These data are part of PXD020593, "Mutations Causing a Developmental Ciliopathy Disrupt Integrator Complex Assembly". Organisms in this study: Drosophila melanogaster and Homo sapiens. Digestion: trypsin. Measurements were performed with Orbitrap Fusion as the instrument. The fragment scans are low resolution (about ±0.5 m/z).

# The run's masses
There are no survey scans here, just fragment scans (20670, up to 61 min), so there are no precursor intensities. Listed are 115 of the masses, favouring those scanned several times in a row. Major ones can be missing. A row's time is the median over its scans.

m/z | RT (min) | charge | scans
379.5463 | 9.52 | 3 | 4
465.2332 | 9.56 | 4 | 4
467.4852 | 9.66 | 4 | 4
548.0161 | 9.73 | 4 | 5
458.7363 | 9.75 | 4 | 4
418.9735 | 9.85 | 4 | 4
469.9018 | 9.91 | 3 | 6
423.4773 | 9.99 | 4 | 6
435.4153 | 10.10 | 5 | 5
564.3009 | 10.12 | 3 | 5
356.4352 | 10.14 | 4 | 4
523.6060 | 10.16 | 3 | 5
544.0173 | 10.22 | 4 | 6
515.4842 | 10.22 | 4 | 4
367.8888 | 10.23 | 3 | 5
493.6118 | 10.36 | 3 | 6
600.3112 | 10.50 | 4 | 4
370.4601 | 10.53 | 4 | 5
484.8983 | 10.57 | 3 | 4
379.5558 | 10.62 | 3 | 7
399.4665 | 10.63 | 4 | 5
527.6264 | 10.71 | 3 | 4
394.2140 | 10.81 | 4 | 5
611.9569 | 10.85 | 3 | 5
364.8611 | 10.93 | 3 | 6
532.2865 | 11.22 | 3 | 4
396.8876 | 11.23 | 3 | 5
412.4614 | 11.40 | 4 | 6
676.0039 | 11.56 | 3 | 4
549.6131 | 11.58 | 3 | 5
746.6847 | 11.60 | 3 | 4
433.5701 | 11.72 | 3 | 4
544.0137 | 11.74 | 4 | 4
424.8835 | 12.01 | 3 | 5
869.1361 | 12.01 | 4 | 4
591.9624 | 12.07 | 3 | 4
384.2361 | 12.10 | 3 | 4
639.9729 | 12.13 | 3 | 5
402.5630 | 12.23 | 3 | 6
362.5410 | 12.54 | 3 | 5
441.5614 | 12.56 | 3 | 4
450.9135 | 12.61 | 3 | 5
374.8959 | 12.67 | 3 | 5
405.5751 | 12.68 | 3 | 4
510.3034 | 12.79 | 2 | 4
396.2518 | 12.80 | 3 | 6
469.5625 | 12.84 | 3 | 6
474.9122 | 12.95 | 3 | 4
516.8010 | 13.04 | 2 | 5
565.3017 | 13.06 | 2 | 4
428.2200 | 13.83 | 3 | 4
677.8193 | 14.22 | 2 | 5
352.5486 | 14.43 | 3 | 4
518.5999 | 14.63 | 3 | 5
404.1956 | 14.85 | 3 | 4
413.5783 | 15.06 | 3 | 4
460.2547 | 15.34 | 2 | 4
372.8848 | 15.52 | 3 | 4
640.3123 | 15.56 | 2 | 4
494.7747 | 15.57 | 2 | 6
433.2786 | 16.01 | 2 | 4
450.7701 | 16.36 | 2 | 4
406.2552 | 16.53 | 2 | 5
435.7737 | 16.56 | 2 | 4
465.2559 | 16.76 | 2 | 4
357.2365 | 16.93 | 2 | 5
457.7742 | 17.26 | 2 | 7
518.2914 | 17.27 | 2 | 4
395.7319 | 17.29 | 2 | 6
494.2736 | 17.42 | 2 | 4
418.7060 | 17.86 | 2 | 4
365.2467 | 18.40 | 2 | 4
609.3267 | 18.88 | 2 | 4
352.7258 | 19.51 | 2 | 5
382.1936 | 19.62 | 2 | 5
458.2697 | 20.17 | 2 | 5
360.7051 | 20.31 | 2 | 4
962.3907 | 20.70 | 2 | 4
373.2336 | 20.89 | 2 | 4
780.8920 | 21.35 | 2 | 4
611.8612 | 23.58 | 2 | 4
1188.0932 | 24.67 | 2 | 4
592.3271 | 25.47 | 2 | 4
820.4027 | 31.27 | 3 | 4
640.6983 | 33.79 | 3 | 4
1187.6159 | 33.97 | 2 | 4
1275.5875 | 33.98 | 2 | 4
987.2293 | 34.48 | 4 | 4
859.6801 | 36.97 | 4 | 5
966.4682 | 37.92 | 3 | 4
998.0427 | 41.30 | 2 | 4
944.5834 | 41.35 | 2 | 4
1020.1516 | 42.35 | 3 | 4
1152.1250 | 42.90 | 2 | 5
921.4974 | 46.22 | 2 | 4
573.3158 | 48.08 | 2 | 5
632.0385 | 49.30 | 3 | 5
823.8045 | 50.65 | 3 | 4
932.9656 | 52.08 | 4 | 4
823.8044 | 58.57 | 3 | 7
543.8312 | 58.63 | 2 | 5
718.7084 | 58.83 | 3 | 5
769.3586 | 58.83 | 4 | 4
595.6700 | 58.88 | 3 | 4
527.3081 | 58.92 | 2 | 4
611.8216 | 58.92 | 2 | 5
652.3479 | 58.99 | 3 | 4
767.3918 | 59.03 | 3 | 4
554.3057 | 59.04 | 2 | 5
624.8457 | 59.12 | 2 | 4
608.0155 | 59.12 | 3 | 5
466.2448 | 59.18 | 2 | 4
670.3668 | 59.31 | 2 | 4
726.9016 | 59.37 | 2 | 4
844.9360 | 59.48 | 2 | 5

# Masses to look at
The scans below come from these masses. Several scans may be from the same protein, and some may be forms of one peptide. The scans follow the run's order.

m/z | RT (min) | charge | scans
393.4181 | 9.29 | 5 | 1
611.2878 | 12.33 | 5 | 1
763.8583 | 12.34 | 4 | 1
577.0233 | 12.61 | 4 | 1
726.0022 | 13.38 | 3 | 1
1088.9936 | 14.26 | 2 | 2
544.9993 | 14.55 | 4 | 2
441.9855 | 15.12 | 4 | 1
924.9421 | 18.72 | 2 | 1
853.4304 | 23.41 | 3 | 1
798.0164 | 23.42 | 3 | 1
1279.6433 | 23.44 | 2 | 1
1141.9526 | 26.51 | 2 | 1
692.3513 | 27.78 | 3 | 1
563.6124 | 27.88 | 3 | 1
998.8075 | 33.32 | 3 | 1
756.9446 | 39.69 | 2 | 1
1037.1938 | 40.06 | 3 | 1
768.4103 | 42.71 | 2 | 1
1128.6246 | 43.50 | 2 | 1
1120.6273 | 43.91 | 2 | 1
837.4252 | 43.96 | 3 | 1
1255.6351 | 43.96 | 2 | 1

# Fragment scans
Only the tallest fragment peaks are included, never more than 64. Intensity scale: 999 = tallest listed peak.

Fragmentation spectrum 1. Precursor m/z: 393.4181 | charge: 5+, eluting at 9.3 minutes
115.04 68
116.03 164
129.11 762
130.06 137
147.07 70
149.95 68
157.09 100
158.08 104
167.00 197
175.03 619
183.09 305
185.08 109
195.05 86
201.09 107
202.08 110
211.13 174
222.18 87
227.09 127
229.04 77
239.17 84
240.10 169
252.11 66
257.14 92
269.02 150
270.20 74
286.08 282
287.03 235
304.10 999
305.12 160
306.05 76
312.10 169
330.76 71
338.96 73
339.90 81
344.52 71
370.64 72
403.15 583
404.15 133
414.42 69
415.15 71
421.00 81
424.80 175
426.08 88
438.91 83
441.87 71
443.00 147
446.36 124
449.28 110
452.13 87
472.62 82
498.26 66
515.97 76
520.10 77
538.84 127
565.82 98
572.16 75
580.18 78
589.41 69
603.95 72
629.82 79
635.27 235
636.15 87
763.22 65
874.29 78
Peak assignments:
m/z 175.03: y1
m/z 304.10: y2
m/z 403.15: y3
m/z 202.08: y3++
m/z 472.62: y8++
m/z 629.82: y11++
m/z 257.14: b2
m/z 129.11: b2++
m/z 446.36: b8++
m/z 157.09: y1-H2O
m/z 158.08: y1-NH3
m/z 286.08: y2-H2O
m/z 239.17: b2-H2O
m/z 240.10: b2-NH3
m/z 449.28: b4-H2O
m/z 229.04: a2
m/z 404.15: y3 M+1
First choice: KKPITHADKPSEEVVER (0.99)

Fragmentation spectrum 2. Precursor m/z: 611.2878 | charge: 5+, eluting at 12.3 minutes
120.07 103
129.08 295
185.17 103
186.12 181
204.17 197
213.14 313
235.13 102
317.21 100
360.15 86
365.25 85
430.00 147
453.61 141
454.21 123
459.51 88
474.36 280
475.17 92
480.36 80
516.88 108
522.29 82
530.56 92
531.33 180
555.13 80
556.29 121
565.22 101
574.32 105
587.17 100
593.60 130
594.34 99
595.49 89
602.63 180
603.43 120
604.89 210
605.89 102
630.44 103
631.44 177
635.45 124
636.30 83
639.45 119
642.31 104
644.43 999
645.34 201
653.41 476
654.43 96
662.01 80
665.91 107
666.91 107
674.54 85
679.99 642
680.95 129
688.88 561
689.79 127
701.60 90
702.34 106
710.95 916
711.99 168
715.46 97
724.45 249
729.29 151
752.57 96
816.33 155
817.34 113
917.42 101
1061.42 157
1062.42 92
Peak assignments:
m/z 204.17: y2
m/z 317.21: y3
m/z 454.21: y4
m/z 555.13: y5
m/z 642.31: y6
m/z 729.29: y7
m/z 816.33: y8
m/z 917.42: y9
m/z 1061.42: y11
m/z 604.89: y12++
m/z 710.95: y14++
m/z 594.34: b6
m/z 480.36: b10++
m/z 574.32: b12++
m/z 653.41: b14++
m/z 688.88: b15++
m/z 724.45: b16++
m/z 715.46: b16-H2O++
m/z 365.25: y7++ or a4
m/z 120.07: Imm-F
m/z 1062.42: y11 M+1
First choice: AALHNSGHGNTSGTAAGQPDFGSTSSSTHIGK (0.99)

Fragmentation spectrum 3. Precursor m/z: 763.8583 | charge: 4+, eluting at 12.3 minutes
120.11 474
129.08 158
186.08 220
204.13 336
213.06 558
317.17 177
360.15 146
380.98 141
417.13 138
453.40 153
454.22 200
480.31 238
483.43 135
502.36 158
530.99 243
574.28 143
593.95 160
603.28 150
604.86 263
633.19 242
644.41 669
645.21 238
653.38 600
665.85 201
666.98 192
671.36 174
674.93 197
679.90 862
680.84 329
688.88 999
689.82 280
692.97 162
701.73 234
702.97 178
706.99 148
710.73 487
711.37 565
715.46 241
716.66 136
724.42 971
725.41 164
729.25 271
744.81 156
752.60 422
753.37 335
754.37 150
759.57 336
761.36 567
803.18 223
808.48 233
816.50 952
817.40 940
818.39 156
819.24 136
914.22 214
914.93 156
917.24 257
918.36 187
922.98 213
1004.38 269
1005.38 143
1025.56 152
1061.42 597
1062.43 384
Same neutral mass as scan 2, in a different charge state and at about the same time. Shared peaks include scan 2's y3, y4, y7, y8, y9, y11, y12++ and y14++.
Peak assignments:
m/z 204.13: y2
m/z 317.17: y3
m/z 454.22: y4
m/z 729.25: y7
m/z 816.50: y8
m/z 917.24: y9
m/z 1004.38: y10
m/z 1061.42: y11
m/z 604.86: y12++
m/z 710.73: y14++
m/z 803.18: y16++
m/z 480.31: b10++
m/z 574.28: b12++
m/z 653.38: b14++
m/z 688.88: b15++
m/z 724.42: b16++
m/z 483.43: b16+++
m/z 752.60: b17++
m/z 922.98: b20++
m/z 186.08: y2-H2O
m/z 633.19: b7-H2O
m/z 715.46: b16-H2O++
m/z 530.99: b11++ or y11++
m/z 759.57: p-H2O++++
m/z 120.11: Imm-F
m/z 918.36: y9 M+1
m/z 1005.38: y10 M+1
m/z 1062.43: y11 M+1
First choice: AALHNSGHGNTSGTAAGQPDFGSTSSSTHIGK (0.99)

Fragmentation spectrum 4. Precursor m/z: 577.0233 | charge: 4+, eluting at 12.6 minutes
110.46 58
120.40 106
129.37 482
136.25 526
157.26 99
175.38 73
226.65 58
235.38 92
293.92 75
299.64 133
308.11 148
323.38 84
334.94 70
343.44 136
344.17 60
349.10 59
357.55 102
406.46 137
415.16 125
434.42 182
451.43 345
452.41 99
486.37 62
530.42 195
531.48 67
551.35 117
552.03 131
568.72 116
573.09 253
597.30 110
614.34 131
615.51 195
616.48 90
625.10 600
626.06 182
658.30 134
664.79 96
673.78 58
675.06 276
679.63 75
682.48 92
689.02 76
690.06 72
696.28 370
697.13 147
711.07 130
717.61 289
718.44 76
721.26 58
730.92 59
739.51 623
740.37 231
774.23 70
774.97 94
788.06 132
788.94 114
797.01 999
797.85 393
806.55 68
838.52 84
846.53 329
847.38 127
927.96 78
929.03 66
Peak assignments:
m/z 175.38: y1
m/z 530.42: y4
m/z 323.38: y5++
m/z 551.35: y9++
m/z 625.10: y10++
m/z 682.48: y11++
m/z 711.07: y12++
m/z 739.51: y13++
m/z 797.01: y14++
m/z 846.53: y15++
m/z 927.96: y16++
m/z 451.43: b4
m/z 614.34: b5
m/z 357.55: b6++
m/z 157.26: y1-H2O
m/z 788.06: y14-H2O++
m/z 597.30: b5-NH3
m/z 120.40: Imm-F
m/z 136.25: Imm-Y
m/z 452.41: b4 M+1
m/z 531.48: y4 M+1
First choice: KANHYVN[Deamidated]GGDFGNREDQINR (0.95)

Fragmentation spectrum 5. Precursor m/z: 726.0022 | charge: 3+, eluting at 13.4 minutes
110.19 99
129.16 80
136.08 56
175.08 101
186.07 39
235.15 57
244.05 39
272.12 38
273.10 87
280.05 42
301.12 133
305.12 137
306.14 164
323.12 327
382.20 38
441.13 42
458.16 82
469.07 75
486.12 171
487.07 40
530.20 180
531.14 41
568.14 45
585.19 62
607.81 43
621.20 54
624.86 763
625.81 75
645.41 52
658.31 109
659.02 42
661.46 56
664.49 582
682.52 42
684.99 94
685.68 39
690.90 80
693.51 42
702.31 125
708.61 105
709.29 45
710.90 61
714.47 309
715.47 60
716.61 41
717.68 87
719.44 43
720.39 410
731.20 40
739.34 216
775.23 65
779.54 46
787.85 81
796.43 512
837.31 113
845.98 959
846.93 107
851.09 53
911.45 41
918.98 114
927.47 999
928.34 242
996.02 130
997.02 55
Compared with scan 4, the neutral mass is about 129.08 Da lighter. The peaks in common include scan 4's y1, y4, y10++, y11++, y12++, y13++ and y16++.
Peak assignments:
m/z 175.08: y1
m/z 530.20: y4
m/z 645.41: y5
m/z 624.86: y10++
m/z 682.52: y11++
m/z 710.90: y12++
m/z 739.34: y13++
m/z 796.43: y14++
m/z 845.98: y15++
m/z 927.47: y16++
m/z 996.02: y17++
m/z 664.49: y17+++
m/z 186.07: b2
m/z 323.12: b3
m/z 486.12: b4
m/z 585.19: b5
m/z 272.12: y2-NH3
m/z 305.12: b3-H2O
m/z 306.14: b3-NH3
m/z 458.16: a4
m/z 787.85: y14-NH3++ or y14-H2O++
m/z 837.31: y15-NH3++ or y15-H2O++
m/z 110.19: Imm-H
m/z 136.08: Imm-Y
m/z 487.07: b4 M+1
m/z 531.14: y4 M+1
First choice: ANHYVNGGDFGNREDQINR (0.99)

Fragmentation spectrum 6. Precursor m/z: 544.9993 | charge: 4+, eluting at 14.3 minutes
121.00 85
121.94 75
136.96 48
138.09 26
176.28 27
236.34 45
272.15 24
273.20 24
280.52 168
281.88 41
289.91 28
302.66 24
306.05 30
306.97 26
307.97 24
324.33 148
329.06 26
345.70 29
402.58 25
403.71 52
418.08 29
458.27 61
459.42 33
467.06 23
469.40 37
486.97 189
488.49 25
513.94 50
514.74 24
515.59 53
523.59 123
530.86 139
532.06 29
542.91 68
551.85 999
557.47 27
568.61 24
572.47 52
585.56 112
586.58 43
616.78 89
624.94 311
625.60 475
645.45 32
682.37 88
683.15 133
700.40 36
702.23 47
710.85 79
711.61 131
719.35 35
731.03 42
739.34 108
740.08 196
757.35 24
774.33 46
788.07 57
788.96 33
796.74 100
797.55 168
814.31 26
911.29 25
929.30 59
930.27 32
Against scan 5, this peptide measures about 0.98 Da heavier. Shared peaks include that scan's y10++, y11++, y12++ and y14++.
Peak assignments:
m/z 774.33: y6
m/z 624.94: y10++
m/z 682.37: y11++
m/z 710.85: y12++
m/z 796.74: y14++
m/z 486.97: b4
m/z 814.31: b8
m/z 929.30: b9
m/z 306.05: b3-H2O
m/z 683.15: b6-NH3
m/z 739.34: y13++ or b7-H2O
First choice: AN[Deamidated]HYVNGGDFGNREDQINR (0.85); ANHYVN[Deamidated]GGDFGNREDQINR (0.05)
The doubt is over which residue is modified.

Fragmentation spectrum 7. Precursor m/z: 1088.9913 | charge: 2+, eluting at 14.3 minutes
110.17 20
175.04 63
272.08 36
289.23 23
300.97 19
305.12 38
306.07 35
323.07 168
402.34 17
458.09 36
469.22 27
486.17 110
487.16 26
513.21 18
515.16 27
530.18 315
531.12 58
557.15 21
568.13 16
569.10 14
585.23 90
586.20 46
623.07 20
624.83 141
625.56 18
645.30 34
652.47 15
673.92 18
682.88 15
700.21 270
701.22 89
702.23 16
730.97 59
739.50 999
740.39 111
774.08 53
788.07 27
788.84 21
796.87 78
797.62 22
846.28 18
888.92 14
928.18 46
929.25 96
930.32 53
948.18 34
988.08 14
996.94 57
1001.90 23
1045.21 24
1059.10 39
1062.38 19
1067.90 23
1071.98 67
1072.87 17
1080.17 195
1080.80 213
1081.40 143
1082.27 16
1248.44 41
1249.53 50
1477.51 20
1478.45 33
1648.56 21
Same neutral mass as scan 6, at another charge and at about the same time. A modification may sit on another residue here, which would move the fragments between the two sites. The peaks in common include that scan's b9, y10++ and y14++.
Peak assignments:
m/z 175.04: y1
m/z 289.23: y2
m/z 530.18: y4
m/z 645.30: y5
m/z 1248.44: y10
m/z 624.83: y10++
m/z 739.50: y13++
m/z 796.87: y14++
m/z 323.07: b3
m/z 486.17: b4
m/z 585.23: b5
m/z 700.21: b6
m/z 929.25: b9
m/z 1001.90: b18++
m/z 272.08: y2-NH3
m/z 513.21: y4-NH3
m/z 305.12: b3-H2O
m/z 469.22: b4-NH3
m/z 568.13: b5-NH3
m/z 458.09: a4
m/z 557.15: a5
m/z 1080.17: p-H2O++
m/z 1080.80: p-NH3++
m/z 487.16: b4 M+1
m/z 531.12: y4 M+1
m/z 586.20: b5 M+1
m/z 701.22: b6 M+1
First choice: ANHYVN[Deamidated]GGDFGNREDQINR (0.99)

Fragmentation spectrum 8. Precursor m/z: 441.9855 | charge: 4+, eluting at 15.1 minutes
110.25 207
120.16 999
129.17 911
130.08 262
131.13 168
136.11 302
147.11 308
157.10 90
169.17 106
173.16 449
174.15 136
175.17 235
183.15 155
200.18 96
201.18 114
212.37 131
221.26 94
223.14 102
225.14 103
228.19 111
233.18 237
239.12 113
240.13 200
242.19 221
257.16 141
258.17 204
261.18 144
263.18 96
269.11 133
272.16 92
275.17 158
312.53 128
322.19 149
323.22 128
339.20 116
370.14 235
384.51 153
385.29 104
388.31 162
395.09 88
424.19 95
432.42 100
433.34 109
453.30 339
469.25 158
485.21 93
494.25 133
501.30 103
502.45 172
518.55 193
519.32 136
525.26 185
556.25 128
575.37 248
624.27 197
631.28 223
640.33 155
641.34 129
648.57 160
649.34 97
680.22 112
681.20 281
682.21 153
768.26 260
Peak assignments:
m/z 147.11: y1
m/z 275.17: y2
m/z 502.45: y4
m/z 631.28: y5
m/z 768.26: y6
m/z 453.30: y7++
m/z 575.37: y9++
m/z 242.19: b2
m/z 370.14: b3
m/z 469.25: b4
m/z 129.17: y1-H2O
m/z 225.14: b2-NH3
m/z 120.16: Imm-F
First choice: LQQVFLMHHEQVQK (0.99)

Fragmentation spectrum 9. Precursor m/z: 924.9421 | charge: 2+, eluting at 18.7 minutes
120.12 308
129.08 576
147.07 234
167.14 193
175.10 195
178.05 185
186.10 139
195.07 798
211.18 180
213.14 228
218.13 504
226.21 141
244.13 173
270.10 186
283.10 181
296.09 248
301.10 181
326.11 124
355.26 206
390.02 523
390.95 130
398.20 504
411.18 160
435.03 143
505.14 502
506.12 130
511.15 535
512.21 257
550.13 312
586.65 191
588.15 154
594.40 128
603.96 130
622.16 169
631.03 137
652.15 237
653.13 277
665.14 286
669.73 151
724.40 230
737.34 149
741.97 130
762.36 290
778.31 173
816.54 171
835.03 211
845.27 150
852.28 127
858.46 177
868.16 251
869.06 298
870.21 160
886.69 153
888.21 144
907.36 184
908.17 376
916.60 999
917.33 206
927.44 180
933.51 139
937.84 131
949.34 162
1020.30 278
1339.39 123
Peak assignments:
m/z 147.07: y1
m/z 218.13: y2
m/z 390.02: y4
m/z 505.14: y5
m/z 652.15: y6
m/z 669.73: y12++
m/z 762.36: y14++
m/z 211.18: b2
m/z 326.11: b3
m/z 511.15: b5
m/z 737.34: b7
m/z 129.08: y1-H2O
m/z 852.28: y8-H2O or b16++
m/z 120.12: Imm-F
m/z 390.95: y4 M+1
m/z 506.12: y5 M+1
First choice: IPDGKPENQFAFN[Deamidated]GDAK (0.98)

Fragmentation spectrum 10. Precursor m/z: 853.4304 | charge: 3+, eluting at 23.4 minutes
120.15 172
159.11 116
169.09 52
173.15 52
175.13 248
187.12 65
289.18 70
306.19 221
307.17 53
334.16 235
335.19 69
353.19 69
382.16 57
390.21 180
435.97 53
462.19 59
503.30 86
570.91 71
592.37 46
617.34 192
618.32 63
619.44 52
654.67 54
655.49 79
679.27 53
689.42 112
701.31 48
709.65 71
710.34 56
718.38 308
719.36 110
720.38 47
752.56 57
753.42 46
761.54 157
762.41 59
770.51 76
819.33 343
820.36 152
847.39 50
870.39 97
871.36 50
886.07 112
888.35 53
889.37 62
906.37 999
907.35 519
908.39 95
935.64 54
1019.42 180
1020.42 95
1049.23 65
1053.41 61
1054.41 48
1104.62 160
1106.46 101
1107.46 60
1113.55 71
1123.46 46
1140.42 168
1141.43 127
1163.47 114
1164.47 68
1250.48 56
Peak assignments:
m/z 175.13: y1
m/z 289.18: y2
m/z 390.21: y3
m/z 503.30: y4
m/z 617.34: y5
m/z 718.38: y6
m/z 819.33: y7
m/z 906.37: y8
m/z 1019.42: y9
m/z 1106.46: y10
m/z 1163.47: y11
m/z 1250.48: y12
m/z 886.07: y17++
m/z 935.64: y18++
m/z 1049.23: y20++
m/z 334.16: b2
m/z 462.19: b3
m/z 1053.41: b8
m/z 1140.42: b9
m/z 570.91: b9++
m/z 870.39: b16++
m/z 888.35: y8-H2O
m/z 889.37: y8-NH3
m/z 1123.46: b9-NH3
m/z 761.54: b14-H2O++
m/z 306.19: a2
m/z 689.42: b5 or b12-H2O++
m/z 120.15: Imm-F
m/z 159.11: Imm-W
m/z 618.32: y5 M+1
m/z 719.36: y6 M+1
m/z 820.36: y7 M+1
m/z 907.35: y8 M+1
m/z 1020.42: y9 M+1
m/z 1054.41: b8 M+1
m/z 1107.46: y10 M+1
m/z 1141.43: b9 M+1
m/z 1164.47: y11 M+1
First choice: FWQNLVHQSPASGSISTTNITNR (0.99)

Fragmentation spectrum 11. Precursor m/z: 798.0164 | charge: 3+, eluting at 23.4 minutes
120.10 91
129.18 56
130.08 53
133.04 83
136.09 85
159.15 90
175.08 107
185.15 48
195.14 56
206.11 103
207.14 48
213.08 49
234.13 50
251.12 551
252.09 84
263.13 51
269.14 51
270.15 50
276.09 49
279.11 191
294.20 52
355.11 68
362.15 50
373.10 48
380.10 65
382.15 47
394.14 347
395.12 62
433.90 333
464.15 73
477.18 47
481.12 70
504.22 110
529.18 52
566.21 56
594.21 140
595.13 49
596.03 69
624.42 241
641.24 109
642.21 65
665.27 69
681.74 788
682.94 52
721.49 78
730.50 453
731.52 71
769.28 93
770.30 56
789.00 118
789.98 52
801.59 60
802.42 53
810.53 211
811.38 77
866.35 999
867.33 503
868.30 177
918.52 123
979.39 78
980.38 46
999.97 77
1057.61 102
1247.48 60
Peak assignments:
m/z 175.08: y1
m/z 504.22: y4
m/z 641.24: y5
m/z 769.28: y7
m/z 866.35: y8
m/z 433.90: y8++
m/z 1247.48: y12
m/z 624.42: y12++
m/z 681.74: y13++
m/z 730.50: y14++
m/z 810.53: y15++
m/z 918.52: y17++
m/z 999.97: y18++
m/z 1057.61: y19++
m/z 279.11: b2
m/z 394.14: b3
m/z 251.12: a2
m/z 529.18: a4
m/z 120.10: Imm-F
m/z 136.09: Imm-Y
m/z 395.12: b3 M+1
m/z 770.30: y7 M+1
m/z 867.33: y8 M+1
First choice: MFDYTDC[Carbamidomethyl]PDGPNLPGAHSIER (0.99)

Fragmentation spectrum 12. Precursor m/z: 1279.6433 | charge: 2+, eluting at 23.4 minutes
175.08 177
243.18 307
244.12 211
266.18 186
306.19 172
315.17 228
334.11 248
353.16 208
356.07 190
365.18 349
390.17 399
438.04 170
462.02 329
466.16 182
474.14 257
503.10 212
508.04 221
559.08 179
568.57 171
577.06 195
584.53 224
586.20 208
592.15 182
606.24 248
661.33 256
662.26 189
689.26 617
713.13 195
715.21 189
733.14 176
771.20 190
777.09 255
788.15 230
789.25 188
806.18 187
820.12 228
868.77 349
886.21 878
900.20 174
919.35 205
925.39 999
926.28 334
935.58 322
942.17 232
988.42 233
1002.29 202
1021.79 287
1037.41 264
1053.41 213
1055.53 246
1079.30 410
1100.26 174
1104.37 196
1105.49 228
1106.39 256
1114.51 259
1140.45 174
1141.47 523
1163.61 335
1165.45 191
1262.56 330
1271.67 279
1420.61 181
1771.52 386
The same neutral mass as scan 10, in a different charge state and at about the same time. Shared peaks include scan 10's b9, y1, y3, y4, y10, y11, y17++ and y18++.
Peak assignments:
m/z 175.08: y1
m/z 390.17: y3
m/z 503.10: y4
m/z 1106.39: y10
m/z 1163.61: y11
m/z 886.21: y17++
m/z 935.58: y18++
m/z 334.11: b2
m/z 462.02: b3
m/z 689.26: b5
m/z 925.39: b7
m/z 1053.41: b8
m/z 1140.45: b9
m/z 559.08: b4-NH3
m/z 771.20: b6-NH3
m/z 306.19: a2
m/z 661.33: y13++ or a5
m/z 926.28: b7 M+1
First choice: FWQNLVHQSPASGSISTTNITNR (0.99)

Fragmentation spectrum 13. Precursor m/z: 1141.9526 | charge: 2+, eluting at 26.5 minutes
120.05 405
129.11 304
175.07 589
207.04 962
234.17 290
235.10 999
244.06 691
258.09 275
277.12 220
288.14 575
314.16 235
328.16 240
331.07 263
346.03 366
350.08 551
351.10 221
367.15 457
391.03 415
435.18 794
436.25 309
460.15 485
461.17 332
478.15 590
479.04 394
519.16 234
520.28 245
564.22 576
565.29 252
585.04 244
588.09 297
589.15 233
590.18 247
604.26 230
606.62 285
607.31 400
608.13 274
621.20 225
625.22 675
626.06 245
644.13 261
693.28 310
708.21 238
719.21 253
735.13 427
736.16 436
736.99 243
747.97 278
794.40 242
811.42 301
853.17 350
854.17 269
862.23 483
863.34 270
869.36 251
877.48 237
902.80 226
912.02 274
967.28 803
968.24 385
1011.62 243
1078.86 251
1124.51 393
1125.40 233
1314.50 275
Peak assignments:
m/z 175.07: y1
m/z 288.14: y2
m/z 435.18: y3
m/z 564.22: y4
m/z 693.28: y5
m/z 967.28: y7
m/z 235.10: b2
m/z 350.08: b3
m/z 478.15: b4
m/z 625.22: b5
m/z 460.15: b4-H2O
m/z 736.16: b6-H2O
m/z 207.04: a2
m/z 120.05: Imm-F
m/z 436.25: y3 M+1
m/z 565.29: y4 M+1
m/z 626.06: b5 M+1
m/z 736.99: b6-H2O M+1
m/z 968.24: y7 M+1
First choice: SFDQFETDGC[Carbamidomethyl]ENC[Carbamidomethyl]EEFLR (0.99)

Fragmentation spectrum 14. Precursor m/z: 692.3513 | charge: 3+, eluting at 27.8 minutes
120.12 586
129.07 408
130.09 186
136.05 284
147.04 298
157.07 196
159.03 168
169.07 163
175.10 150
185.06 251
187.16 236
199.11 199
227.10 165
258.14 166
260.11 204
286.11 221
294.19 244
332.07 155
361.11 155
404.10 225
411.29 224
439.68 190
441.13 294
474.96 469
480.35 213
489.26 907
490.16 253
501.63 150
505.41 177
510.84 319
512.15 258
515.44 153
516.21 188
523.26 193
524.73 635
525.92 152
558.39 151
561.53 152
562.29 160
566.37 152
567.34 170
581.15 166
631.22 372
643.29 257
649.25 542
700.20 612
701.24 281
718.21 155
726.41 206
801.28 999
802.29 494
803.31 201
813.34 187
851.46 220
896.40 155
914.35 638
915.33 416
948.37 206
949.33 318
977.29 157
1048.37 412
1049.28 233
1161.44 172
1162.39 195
Peak assignments:
m/z 147.04: y1
m/z 294.19: y2
m/z 441.13: y3
m/z 512.15: y4
m/z 643.29: y5
m/z 700.20: y6
m/z 801.28: y7
m/z 914.35: y8
m/z 157.07: b2
m/z 260.11: b5++
m/z 718.21: b7
m/z 977.29: b10
m/z 489.26: b10++
m/z 1048.37: b11
m/z 524.73: b11++
m/z 1161.44: b12
m/z 581.15: b12++
m/z 896.40: y8-H2O
m/z 480.35: b10-H2O++
m/z 129.07: a2 or y1-H2O
m/z 120.12: Imm-F
m/z 802.29: y7 M+1
m/z 915.33: y8 M+1
m/z 1049.28: b11 M+1
First choice: VGPQHQAGSDALLTGMAFFK (0.99)

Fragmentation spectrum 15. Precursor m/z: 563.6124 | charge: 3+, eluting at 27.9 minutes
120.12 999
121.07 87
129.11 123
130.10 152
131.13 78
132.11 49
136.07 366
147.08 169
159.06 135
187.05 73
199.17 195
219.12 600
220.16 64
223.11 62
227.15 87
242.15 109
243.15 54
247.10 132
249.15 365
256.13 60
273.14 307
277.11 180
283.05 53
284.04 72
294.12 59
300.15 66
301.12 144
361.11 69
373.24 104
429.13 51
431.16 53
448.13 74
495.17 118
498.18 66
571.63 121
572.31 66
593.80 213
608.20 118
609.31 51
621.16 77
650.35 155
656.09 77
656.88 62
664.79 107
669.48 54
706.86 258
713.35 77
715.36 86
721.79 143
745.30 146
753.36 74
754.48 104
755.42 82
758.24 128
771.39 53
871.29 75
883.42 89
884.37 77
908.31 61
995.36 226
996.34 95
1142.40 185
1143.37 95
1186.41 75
Peak assignments:
m/z 147.08: y1
m/z 294.12: y2
m/z 495.17: y4
m/z 608.20: y5
m/z 745.30: y6
m/z 373.24: y6++
m/z 249.15: y6+++
m/z 908.31: y7
m/z 995.36: y8
m/z 498.18: y8++
m/z 1142.40: y9
m/z 571.63: y9++
m/z 664.79: y10++
m/z 721.79: y11++
m/z 771.39: y12++
m/z 247.10: b2
m/z 361.11: b3
m/z 129.11: y1-H2O
m/z 130.10: y1-NH3
m/z 277.11: y2-NH3
m/z 219.12: a2
m/z 120.12: Imm-F
m/z 136.07: Imm-Y
m/z 159.06: Imm-W
m/z 609.31: y5 M+1
m/z 996.34: y8 M+1
m/z 1143.37: y9 M+1
First choice: FVNWFSYHLSNFK (0.99)

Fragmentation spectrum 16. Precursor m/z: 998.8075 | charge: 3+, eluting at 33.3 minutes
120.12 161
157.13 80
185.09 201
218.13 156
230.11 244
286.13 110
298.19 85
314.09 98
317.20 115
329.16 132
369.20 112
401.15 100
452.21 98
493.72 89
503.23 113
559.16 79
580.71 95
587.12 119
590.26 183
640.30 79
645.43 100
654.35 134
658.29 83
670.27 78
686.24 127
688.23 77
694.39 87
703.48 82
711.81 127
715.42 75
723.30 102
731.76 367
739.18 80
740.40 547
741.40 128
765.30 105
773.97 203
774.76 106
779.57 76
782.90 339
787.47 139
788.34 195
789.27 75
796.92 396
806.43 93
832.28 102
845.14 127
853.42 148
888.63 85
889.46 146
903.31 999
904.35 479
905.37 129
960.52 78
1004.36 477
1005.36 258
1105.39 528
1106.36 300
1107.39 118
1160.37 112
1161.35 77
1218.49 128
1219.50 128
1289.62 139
Peak assignments:
m/z 218.13: y2
m/z 317.20: y3
m/z 503.23: y4
m/z 590.26: y5
m/z 806.43: y7
m/z 903.31: y8
m/z 452.21: y8++
m/z 1004.36: y9
m/z 1105.39: y10
m/z 1218.49: y11
m/z 1289.62: y12
m/z 960.52: y26+++
m/z 230.11: b2
m/z 329.16: b3
m/z 1160.37: b10
m/z 580.71: b10++
m/z 654.35: b11++
m/z 711.81: b12++
m/z 740.40: b13++
m/z 853.42: b15++
m/z 688.23: y6-NH3
m/z 645.43: y12++ or b11-H2O++
m/z 731.76: b13-H2O++ or b13-NH3++
m/z 796.92: b14++ or y22+++
m/z 120.12: Imm-F
m/z 904.35: y8 M+1
m/z 1005.36: y9 M+1
m/z 1106.36: y10 M+1
m/z 1161.35: b10 M+1
First choice: DNVYDHTSNNFDGIIALTTPTDSWVAK (0.99)

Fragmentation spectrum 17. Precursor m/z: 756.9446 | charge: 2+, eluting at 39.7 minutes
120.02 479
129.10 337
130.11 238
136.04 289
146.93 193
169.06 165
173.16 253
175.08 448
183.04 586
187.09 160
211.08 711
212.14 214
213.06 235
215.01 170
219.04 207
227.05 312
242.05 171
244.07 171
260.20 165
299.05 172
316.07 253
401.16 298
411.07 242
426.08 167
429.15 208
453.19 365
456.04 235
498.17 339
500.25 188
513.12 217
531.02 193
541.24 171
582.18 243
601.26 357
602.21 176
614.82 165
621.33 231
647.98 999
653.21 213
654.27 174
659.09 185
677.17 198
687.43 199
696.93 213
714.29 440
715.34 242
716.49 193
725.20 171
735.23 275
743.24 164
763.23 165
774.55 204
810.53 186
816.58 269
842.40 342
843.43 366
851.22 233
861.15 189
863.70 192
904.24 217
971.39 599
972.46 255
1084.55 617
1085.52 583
Peak assignments:
m/z 175.08: y1
m/z 401.16: y3
m/z 500.25: y4
m/z 601.26: y5
m/z 714.29: y6
m/z 842.40: y7
m/z 971.39: y8
m/z 1084.55: y9
m/z 647.98: y11++
m/z 219.04: b2
m/z 316.07: b3
m/z 429.15: b4
m/z 411.07: b4-H2O
m/z 653.21: b6-H2O
m/z 602.21: y5 M+1
m/z 715.34: y6 M+1
m/z 972.46: y8 M+1
First choice: SMPLLEQLTVLLR (0.99)

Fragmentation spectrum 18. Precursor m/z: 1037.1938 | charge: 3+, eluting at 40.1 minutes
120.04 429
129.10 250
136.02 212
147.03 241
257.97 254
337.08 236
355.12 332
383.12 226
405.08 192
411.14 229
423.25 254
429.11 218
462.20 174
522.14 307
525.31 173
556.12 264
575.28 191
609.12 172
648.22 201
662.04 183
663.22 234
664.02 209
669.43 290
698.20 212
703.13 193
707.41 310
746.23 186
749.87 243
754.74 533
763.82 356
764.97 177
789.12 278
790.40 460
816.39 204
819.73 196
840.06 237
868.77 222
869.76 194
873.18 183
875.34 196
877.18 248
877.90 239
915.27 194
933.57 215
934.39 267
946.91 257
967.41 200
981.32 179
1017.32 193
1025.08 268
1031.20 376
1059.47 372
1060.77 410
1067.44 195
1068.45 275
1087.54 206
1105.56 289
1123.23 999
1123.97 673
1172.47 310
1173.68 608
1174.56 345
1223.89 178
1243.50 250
Peak assignments:
m/z 147.03: y1
m/z 423.25: y3
m/z 522.14: y4
m/z 669.43: y5
m/z 816.39: y6
m/z 1059.47: y8
m/z 1172.47: y9
m/z 1243.50: y10
m/z 1105.56: y19++
m/z 429.11: b4
m/z 663.22: b12++
m/z 763.82: b14++
m/z 877.90: b16++
m/z 934.39: b17++
m/z 129.10: y1-H2O
m/z 411.14: b4-H2O
m/z 754.74: b14-H2O++
m/z 1031.20: p-H2O+++
m/z 120.04: Imm-F
m/z 136.02: Imm-Y
First choice: ISNNLEMVHDTANSVQLALNEFFVLYK (0.99)

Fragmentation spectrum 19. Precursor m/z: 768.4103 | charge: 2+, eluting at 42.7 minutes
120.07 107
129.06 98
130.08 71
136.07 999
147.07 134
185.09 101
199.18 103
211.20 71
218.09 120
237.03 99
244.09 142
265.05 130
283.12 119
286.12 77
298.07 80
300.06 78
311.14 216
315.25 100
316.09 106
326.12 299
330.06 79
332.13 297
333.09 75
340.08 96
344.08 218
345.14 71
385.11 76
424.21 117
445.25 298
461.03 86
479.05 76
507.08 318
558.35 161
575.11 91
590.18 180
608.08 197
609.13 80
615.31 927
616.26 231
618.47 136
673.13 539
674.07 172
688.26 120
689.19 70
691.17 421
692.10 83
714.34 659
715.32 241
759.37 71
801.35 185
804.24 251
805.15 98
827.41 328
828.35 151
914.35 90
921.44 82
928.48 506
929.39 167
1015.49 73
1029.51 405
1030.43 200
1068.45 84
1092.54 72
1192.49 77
Peak assignments:
m/z 147.07: y1
m/z 218.09: y2
m/z 332.13: y3
m/z 445.25: y4
m/z 558.35: y5
m/z 615.31: y6
m/z 714.34: y7
m/z 827.41: y8
m/z 928.48: y9
m/z 1029.51: y10
m/z 1192.49: y11
m/z 344.08: b3
m/z 507.08: b4
m/z 608.08: b5
m/z 921.44: b8
m/z 129.06: y1-H2O
m/z 326.12: b3-H2O
m/z 590.18: b5-H2O
m/z 691.17: b6-H2O
m/z 804.24: b7-H2O
m/z 316.09: a3
m/z 479.05: a4
m/z 759.37: p-H2O++
m/z 136.07: Imm-Y
m/z 609.13: b5 M+1
m/z 616.26: y6 M+1
m/z 692.10: b6-H2O M+1
m/z 715.32: y7 M+1
m/z 805.15: b7-H2O M+1
m/z 828.35: y8 M+1
m/z 929.39: y9 M+1
m/z 1030.43: y10 M+1
First choice: C[Pyro-carbamidomethyl]TVYTTLVGLLNAK (0.70)

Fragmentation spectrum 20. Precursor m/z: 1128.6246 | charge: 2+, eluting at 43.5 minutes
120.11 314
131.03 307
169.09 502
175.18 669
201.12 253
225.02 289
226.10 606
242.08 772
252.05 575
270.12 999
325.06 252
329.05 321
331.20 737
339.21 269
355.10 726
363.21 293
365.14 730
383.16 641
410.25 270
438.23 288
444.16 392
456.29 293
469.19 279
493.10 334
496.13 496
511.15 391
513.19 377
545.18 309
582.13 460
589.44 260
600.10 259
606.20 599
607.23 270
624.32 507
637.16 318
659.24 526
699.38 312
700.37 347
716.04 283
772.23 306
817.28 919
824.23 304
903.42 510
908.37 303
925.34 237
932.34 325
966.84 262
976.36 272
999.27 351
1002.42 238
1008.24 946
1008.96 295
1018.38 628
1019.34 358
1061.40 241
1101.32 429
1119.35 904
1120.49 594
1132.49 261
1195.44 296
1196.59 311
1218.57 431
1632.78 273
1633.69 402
Peak assignments:
m/z 175.18: y1
m/z 469.19: y3
m/z 582.13: y4
m/z 824.23: y6
m/z 925.34: y7
m/z 1195.44: y10
m/z 1632.78: y14
m/z 817.28: y14++
m/z 1008.24: y18++
m/z 242.08: b2
m/z 339.21: b3
m/z 410.25: b4
m/z 511.15: b5
m/z 624.32: b6
m/z 1061.40: b10
m/z 1132.49: b11
m/z 589.44: y10-H2O++
m/z 225.02: b2-NH3
m/z 1119.35: p-H2O++
m/z 120.11: Imm-F
First choice: LQPATLPQVLAQATEILFM[Oxidation]R (0.99)

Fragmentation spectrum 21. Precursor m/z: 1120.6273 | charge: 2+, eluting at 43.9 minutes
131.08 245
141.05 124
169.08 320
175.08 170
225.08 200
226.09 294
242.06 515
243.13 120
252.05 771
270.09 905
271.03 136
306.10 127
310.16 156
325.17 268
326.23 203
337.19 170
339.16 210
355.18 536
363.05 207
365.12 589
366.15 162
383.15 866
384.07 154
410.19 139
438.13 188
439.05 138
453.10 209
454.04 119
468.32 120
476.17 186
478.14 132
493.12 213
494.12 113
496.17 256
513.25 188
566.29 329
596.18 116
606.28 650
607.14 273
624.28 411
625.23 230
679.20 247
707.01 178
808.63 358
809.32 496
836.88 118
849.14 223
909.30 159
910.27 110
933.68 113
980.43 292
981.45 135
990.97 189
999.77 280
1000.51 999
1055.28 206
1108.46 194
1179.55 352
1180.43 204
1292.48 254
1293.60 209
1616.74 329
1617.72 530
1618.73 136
Against scan 20, this peptide measures about 15.99 Da lighter. Recurring here: that scan's b2, b3, b4, b6 and y1. Moved by the same mass: scan 20's y3 to 453.10, y4 to 566.29, y7 to 909.30, y10 to 1179.55, y14 to 1616.74.
Peak assignments:
m/z 175.08: y1
m/z 306.10: y2
m/z 453.10: y3
m/z 566.29: y4
m/z 679.20: y5
m/z 909.30: y7
m/z 980.43: y8
m/z 1108.46: y9
m/z 1179.55: y10
m/z 1292.48: y11
m/z 1616.74: y14
m/z 809.32: y14++
m/z 1000.51: y18++
m/z 242.06: b2
m/z 339.16: b3
m/z 410.19: b4
m/z 624.28: b6
m/z 225.08: b2-NH3
m/z 493.12: b5-H2O
m/z 606.28: b6-H2O
m/z 596.18: a6
m/z 910.27: y7 M+1
m/z 981.45: y8 M+1
m/z 1180.43: y10 M+1
m/z 1293.60: y11 M+1
First choice: LQPATLPQVLAQATEILFMR (0.99)

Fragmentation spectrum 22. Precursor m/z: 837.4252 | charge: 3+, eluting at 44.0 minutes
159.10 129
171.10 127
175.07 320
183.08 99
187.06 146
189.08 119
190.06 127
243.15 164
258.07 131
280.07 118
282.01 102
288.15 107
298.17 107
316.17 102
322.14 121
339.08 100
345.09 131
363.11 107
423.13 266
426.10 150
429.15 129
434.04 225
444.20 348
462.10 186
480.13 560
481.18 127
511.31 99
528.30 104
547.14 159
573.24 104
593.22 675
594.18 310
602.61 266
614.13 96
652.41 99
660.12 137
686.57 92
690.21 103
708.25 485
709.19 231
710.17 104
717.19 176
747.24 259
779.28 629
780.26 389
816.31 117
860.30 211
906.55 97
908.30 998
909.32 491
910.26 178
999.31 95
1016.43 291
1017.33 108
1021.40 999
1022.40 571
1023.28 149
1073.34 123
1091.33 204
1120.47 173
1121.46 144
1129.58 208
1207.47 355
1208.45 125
Peak assignments:
m/z 175.07: y1
m/z 322.14: y2
m/z 423.13: y3
m/z 480.13: y4
m/z 593.22: y5
m/z 708.25: y6
m/z 779.28: y7
m/z 908.30: y8
m/z 1021.40: y9
m/z 511.31: y9++
m/z 1120.47: y10
m/z 1207.47: y11
m/z 189.08: b2
m/z 363.11: b4
m/z 462.10: b5
m/z 1091.33: b11
m/z 602.61: b12++
m/z 652.41: b13++
m/z 690.21: y6-H2O
m/z 258.07: b3-H2O
m/z 345.09: b4-H2O
m/z 573.24: b6-H2O
m/z 660.12: b7-H2O
m/z 1073.34: b11-H2O
m/z 481.18: y4 M+1
m/z 594.18: y5 M+1
m/z 709.19: y6 M+1
m/z 780.26: y7 M+1
m/z 909.32: y8 M+1
m/z 1022.40: y9 M+1
m/z 1121.46: y10 M+1
m/z 1208.45: y11 M+1
First choice: STSSVESNLEGLVSVLEADLGTFR (0.99)

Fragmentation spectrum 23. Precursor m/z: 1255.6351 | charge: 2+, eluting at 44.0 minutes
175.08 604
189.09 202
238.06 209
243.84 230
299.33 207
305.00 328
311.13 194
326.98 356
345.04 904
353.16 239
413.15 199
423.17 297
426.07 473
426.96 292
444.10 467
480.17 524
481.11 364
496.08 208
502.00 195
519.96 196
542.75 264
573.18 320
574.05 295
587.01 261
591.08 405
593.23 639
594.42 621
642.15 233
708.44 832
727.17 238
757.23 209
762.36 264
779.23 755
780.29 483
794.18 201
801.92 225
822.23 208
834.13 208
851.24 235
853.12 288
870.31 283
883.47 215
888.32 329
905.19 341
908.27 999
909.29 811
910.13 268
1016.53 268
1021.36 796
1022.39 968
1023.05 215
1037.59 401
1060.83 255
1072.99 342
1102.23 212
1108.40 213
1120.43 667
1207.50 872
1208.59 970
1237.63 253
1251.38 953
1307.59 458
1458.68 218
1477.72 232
The same neutral mass as scan 22, in a different charge state and at about the same time. Recurring here: scan 22's y3, y4, y5, y7, y8, y9, y10 and y11.
Peak assignments:
m/z 175.08: y1
m/z 423.17: y3
m/z 480.17: y4
m/z 593.23: y5
m/z 779.23: y7
m/z 908.27: y8
m/z 1021.36: y9
m/z 1120.43: y10
m/z 1207.50: y11
m/z 189.09: b2
m/z 591.08: b6
m/z 905.19: b9
m/z 305.00: y2-NH3
m/z 1458.68: y14-H2O
m/z 345.04: b4-H2O
m/z 444.10: b5-H2O
m/z 573.18: b6-H2O
m/z 888.32: b9-NH3
m/z 780.29: y7 M+1
First choice: STSSVESNLEGLVSVLEADLGTFR (0.99)

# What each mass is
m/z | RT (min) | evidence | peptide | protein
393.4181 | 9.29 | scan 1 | KKPITHADKPSEEVVER | Cbp80
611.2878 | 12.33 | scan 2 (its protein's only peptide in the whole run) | AALHNSGHGNTSGTAAGQPDFGSTSSSTHIGK | Eaf (rests on one peptide)
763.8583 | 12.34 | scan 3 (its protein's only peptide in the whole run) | AALHNSGHGNTSGTAAGQPDFGSTSSSTHIGK | Eaf (rests on one peptide)
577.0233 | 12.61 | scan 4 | KANHYVN[Deamidated]GGDFGNREDQINR | RpL7
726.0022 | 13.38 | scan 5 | ANHYVNGGDFGNREDQINR | RpL7
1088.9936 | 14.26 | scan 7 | ANHYVN[Deamidated]GGDFGNREDQINR | RpL7
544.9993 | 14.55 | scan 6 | AN[Deamidated]HYVNGGDFGNREDQINR (site uncertain) | RpL7
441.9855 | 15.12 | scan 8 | LQQVFLMHHEQVQK | Cbp80
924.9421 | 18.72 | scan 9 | IPDGKPENQFAFN[Deamidated]GDAK | Nurf-38
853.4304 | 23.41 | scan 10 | FWQNLVHQSPASGSISTTNITNR | Nurf-38
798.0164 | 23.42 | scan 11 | MFDYTDC[Carbamidomethyl]PDGPNLPGAHSIER | Cbp80
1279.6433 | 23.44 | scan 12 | FWQNLVHQSPASGSISTTNITNR | Nurf-38
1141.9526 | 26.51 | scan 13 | SFDQFETDGC[Carbamidomethyl]ENC[Carbamidomethyl]EEFLR | spt4
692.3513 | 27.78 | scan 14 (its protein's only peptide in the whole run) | VGPQHQAGSDALLTGMAFFK | Pop2 (rests on one peptide)
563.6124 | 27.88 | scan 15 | FVNWFSYHLSNFK | Cbp80
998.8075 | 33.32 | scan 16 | DNVYDHTSNNFDGIIALTTPTDSWVAK | spt4
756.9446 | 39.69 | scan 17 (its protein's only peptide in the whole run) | SMPLLEQLTVLLR | Sin-RC (rests on one peptide)
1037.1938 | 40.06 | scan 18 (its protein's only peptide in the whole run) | ISNNLEMVHDTANSVQLALNEFFVLYK | bdwf (rests on one peptide)
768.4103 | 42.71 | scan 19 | C[Pyro-carbamidomethyl]TVYTTLVGLLNAK (uncertain) | Cbp80, if the peptide is right
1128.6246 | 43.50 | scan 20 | LQPATLPQVLAQATEILFM[Oxidation]R | Cbp80
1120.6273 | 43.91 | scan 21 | LQPATLPQVLAQATEILFMR | Cbp80
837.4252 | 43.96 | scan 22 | STSSVESNLEGLVSVLEADLGTFR | Cbp80
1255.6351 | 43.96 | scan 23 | STSSVESNLEGLVSVLEADLGTFR | Cbp80

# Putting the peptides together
- Scans 1, 8, 11, 15, 20, 21, 22 and 23: 6 peptides of Nuclear cap-binding protein subunit 1 (Cbp80, Q7K4N3). These scans cover residues 45-68, 294-314, 385-404, 416-428, 688-704 and 757-770 of its 800 residues. Scan 19 may belong here too.
- Scans 4, 5, 6 and 7: 2 peptides of Large ribosomal subunit protein uL30 (RpL7, P32100). These scans cover residues 227-246 of its 252 residues.
- Scans 9, 10 and 12: 2 peptides of Inorganic pyrophosphatase (Nurf-38, O77460). These scans cover residues 245-261 and 276-298 of its 338 residues.
- Scans 13 and 16: 2 peptides of Transcription elongation factor SPT4 (spt4, Q9TVQ5). These scans cover residues 24-41 and 47-73 of its 116 residues.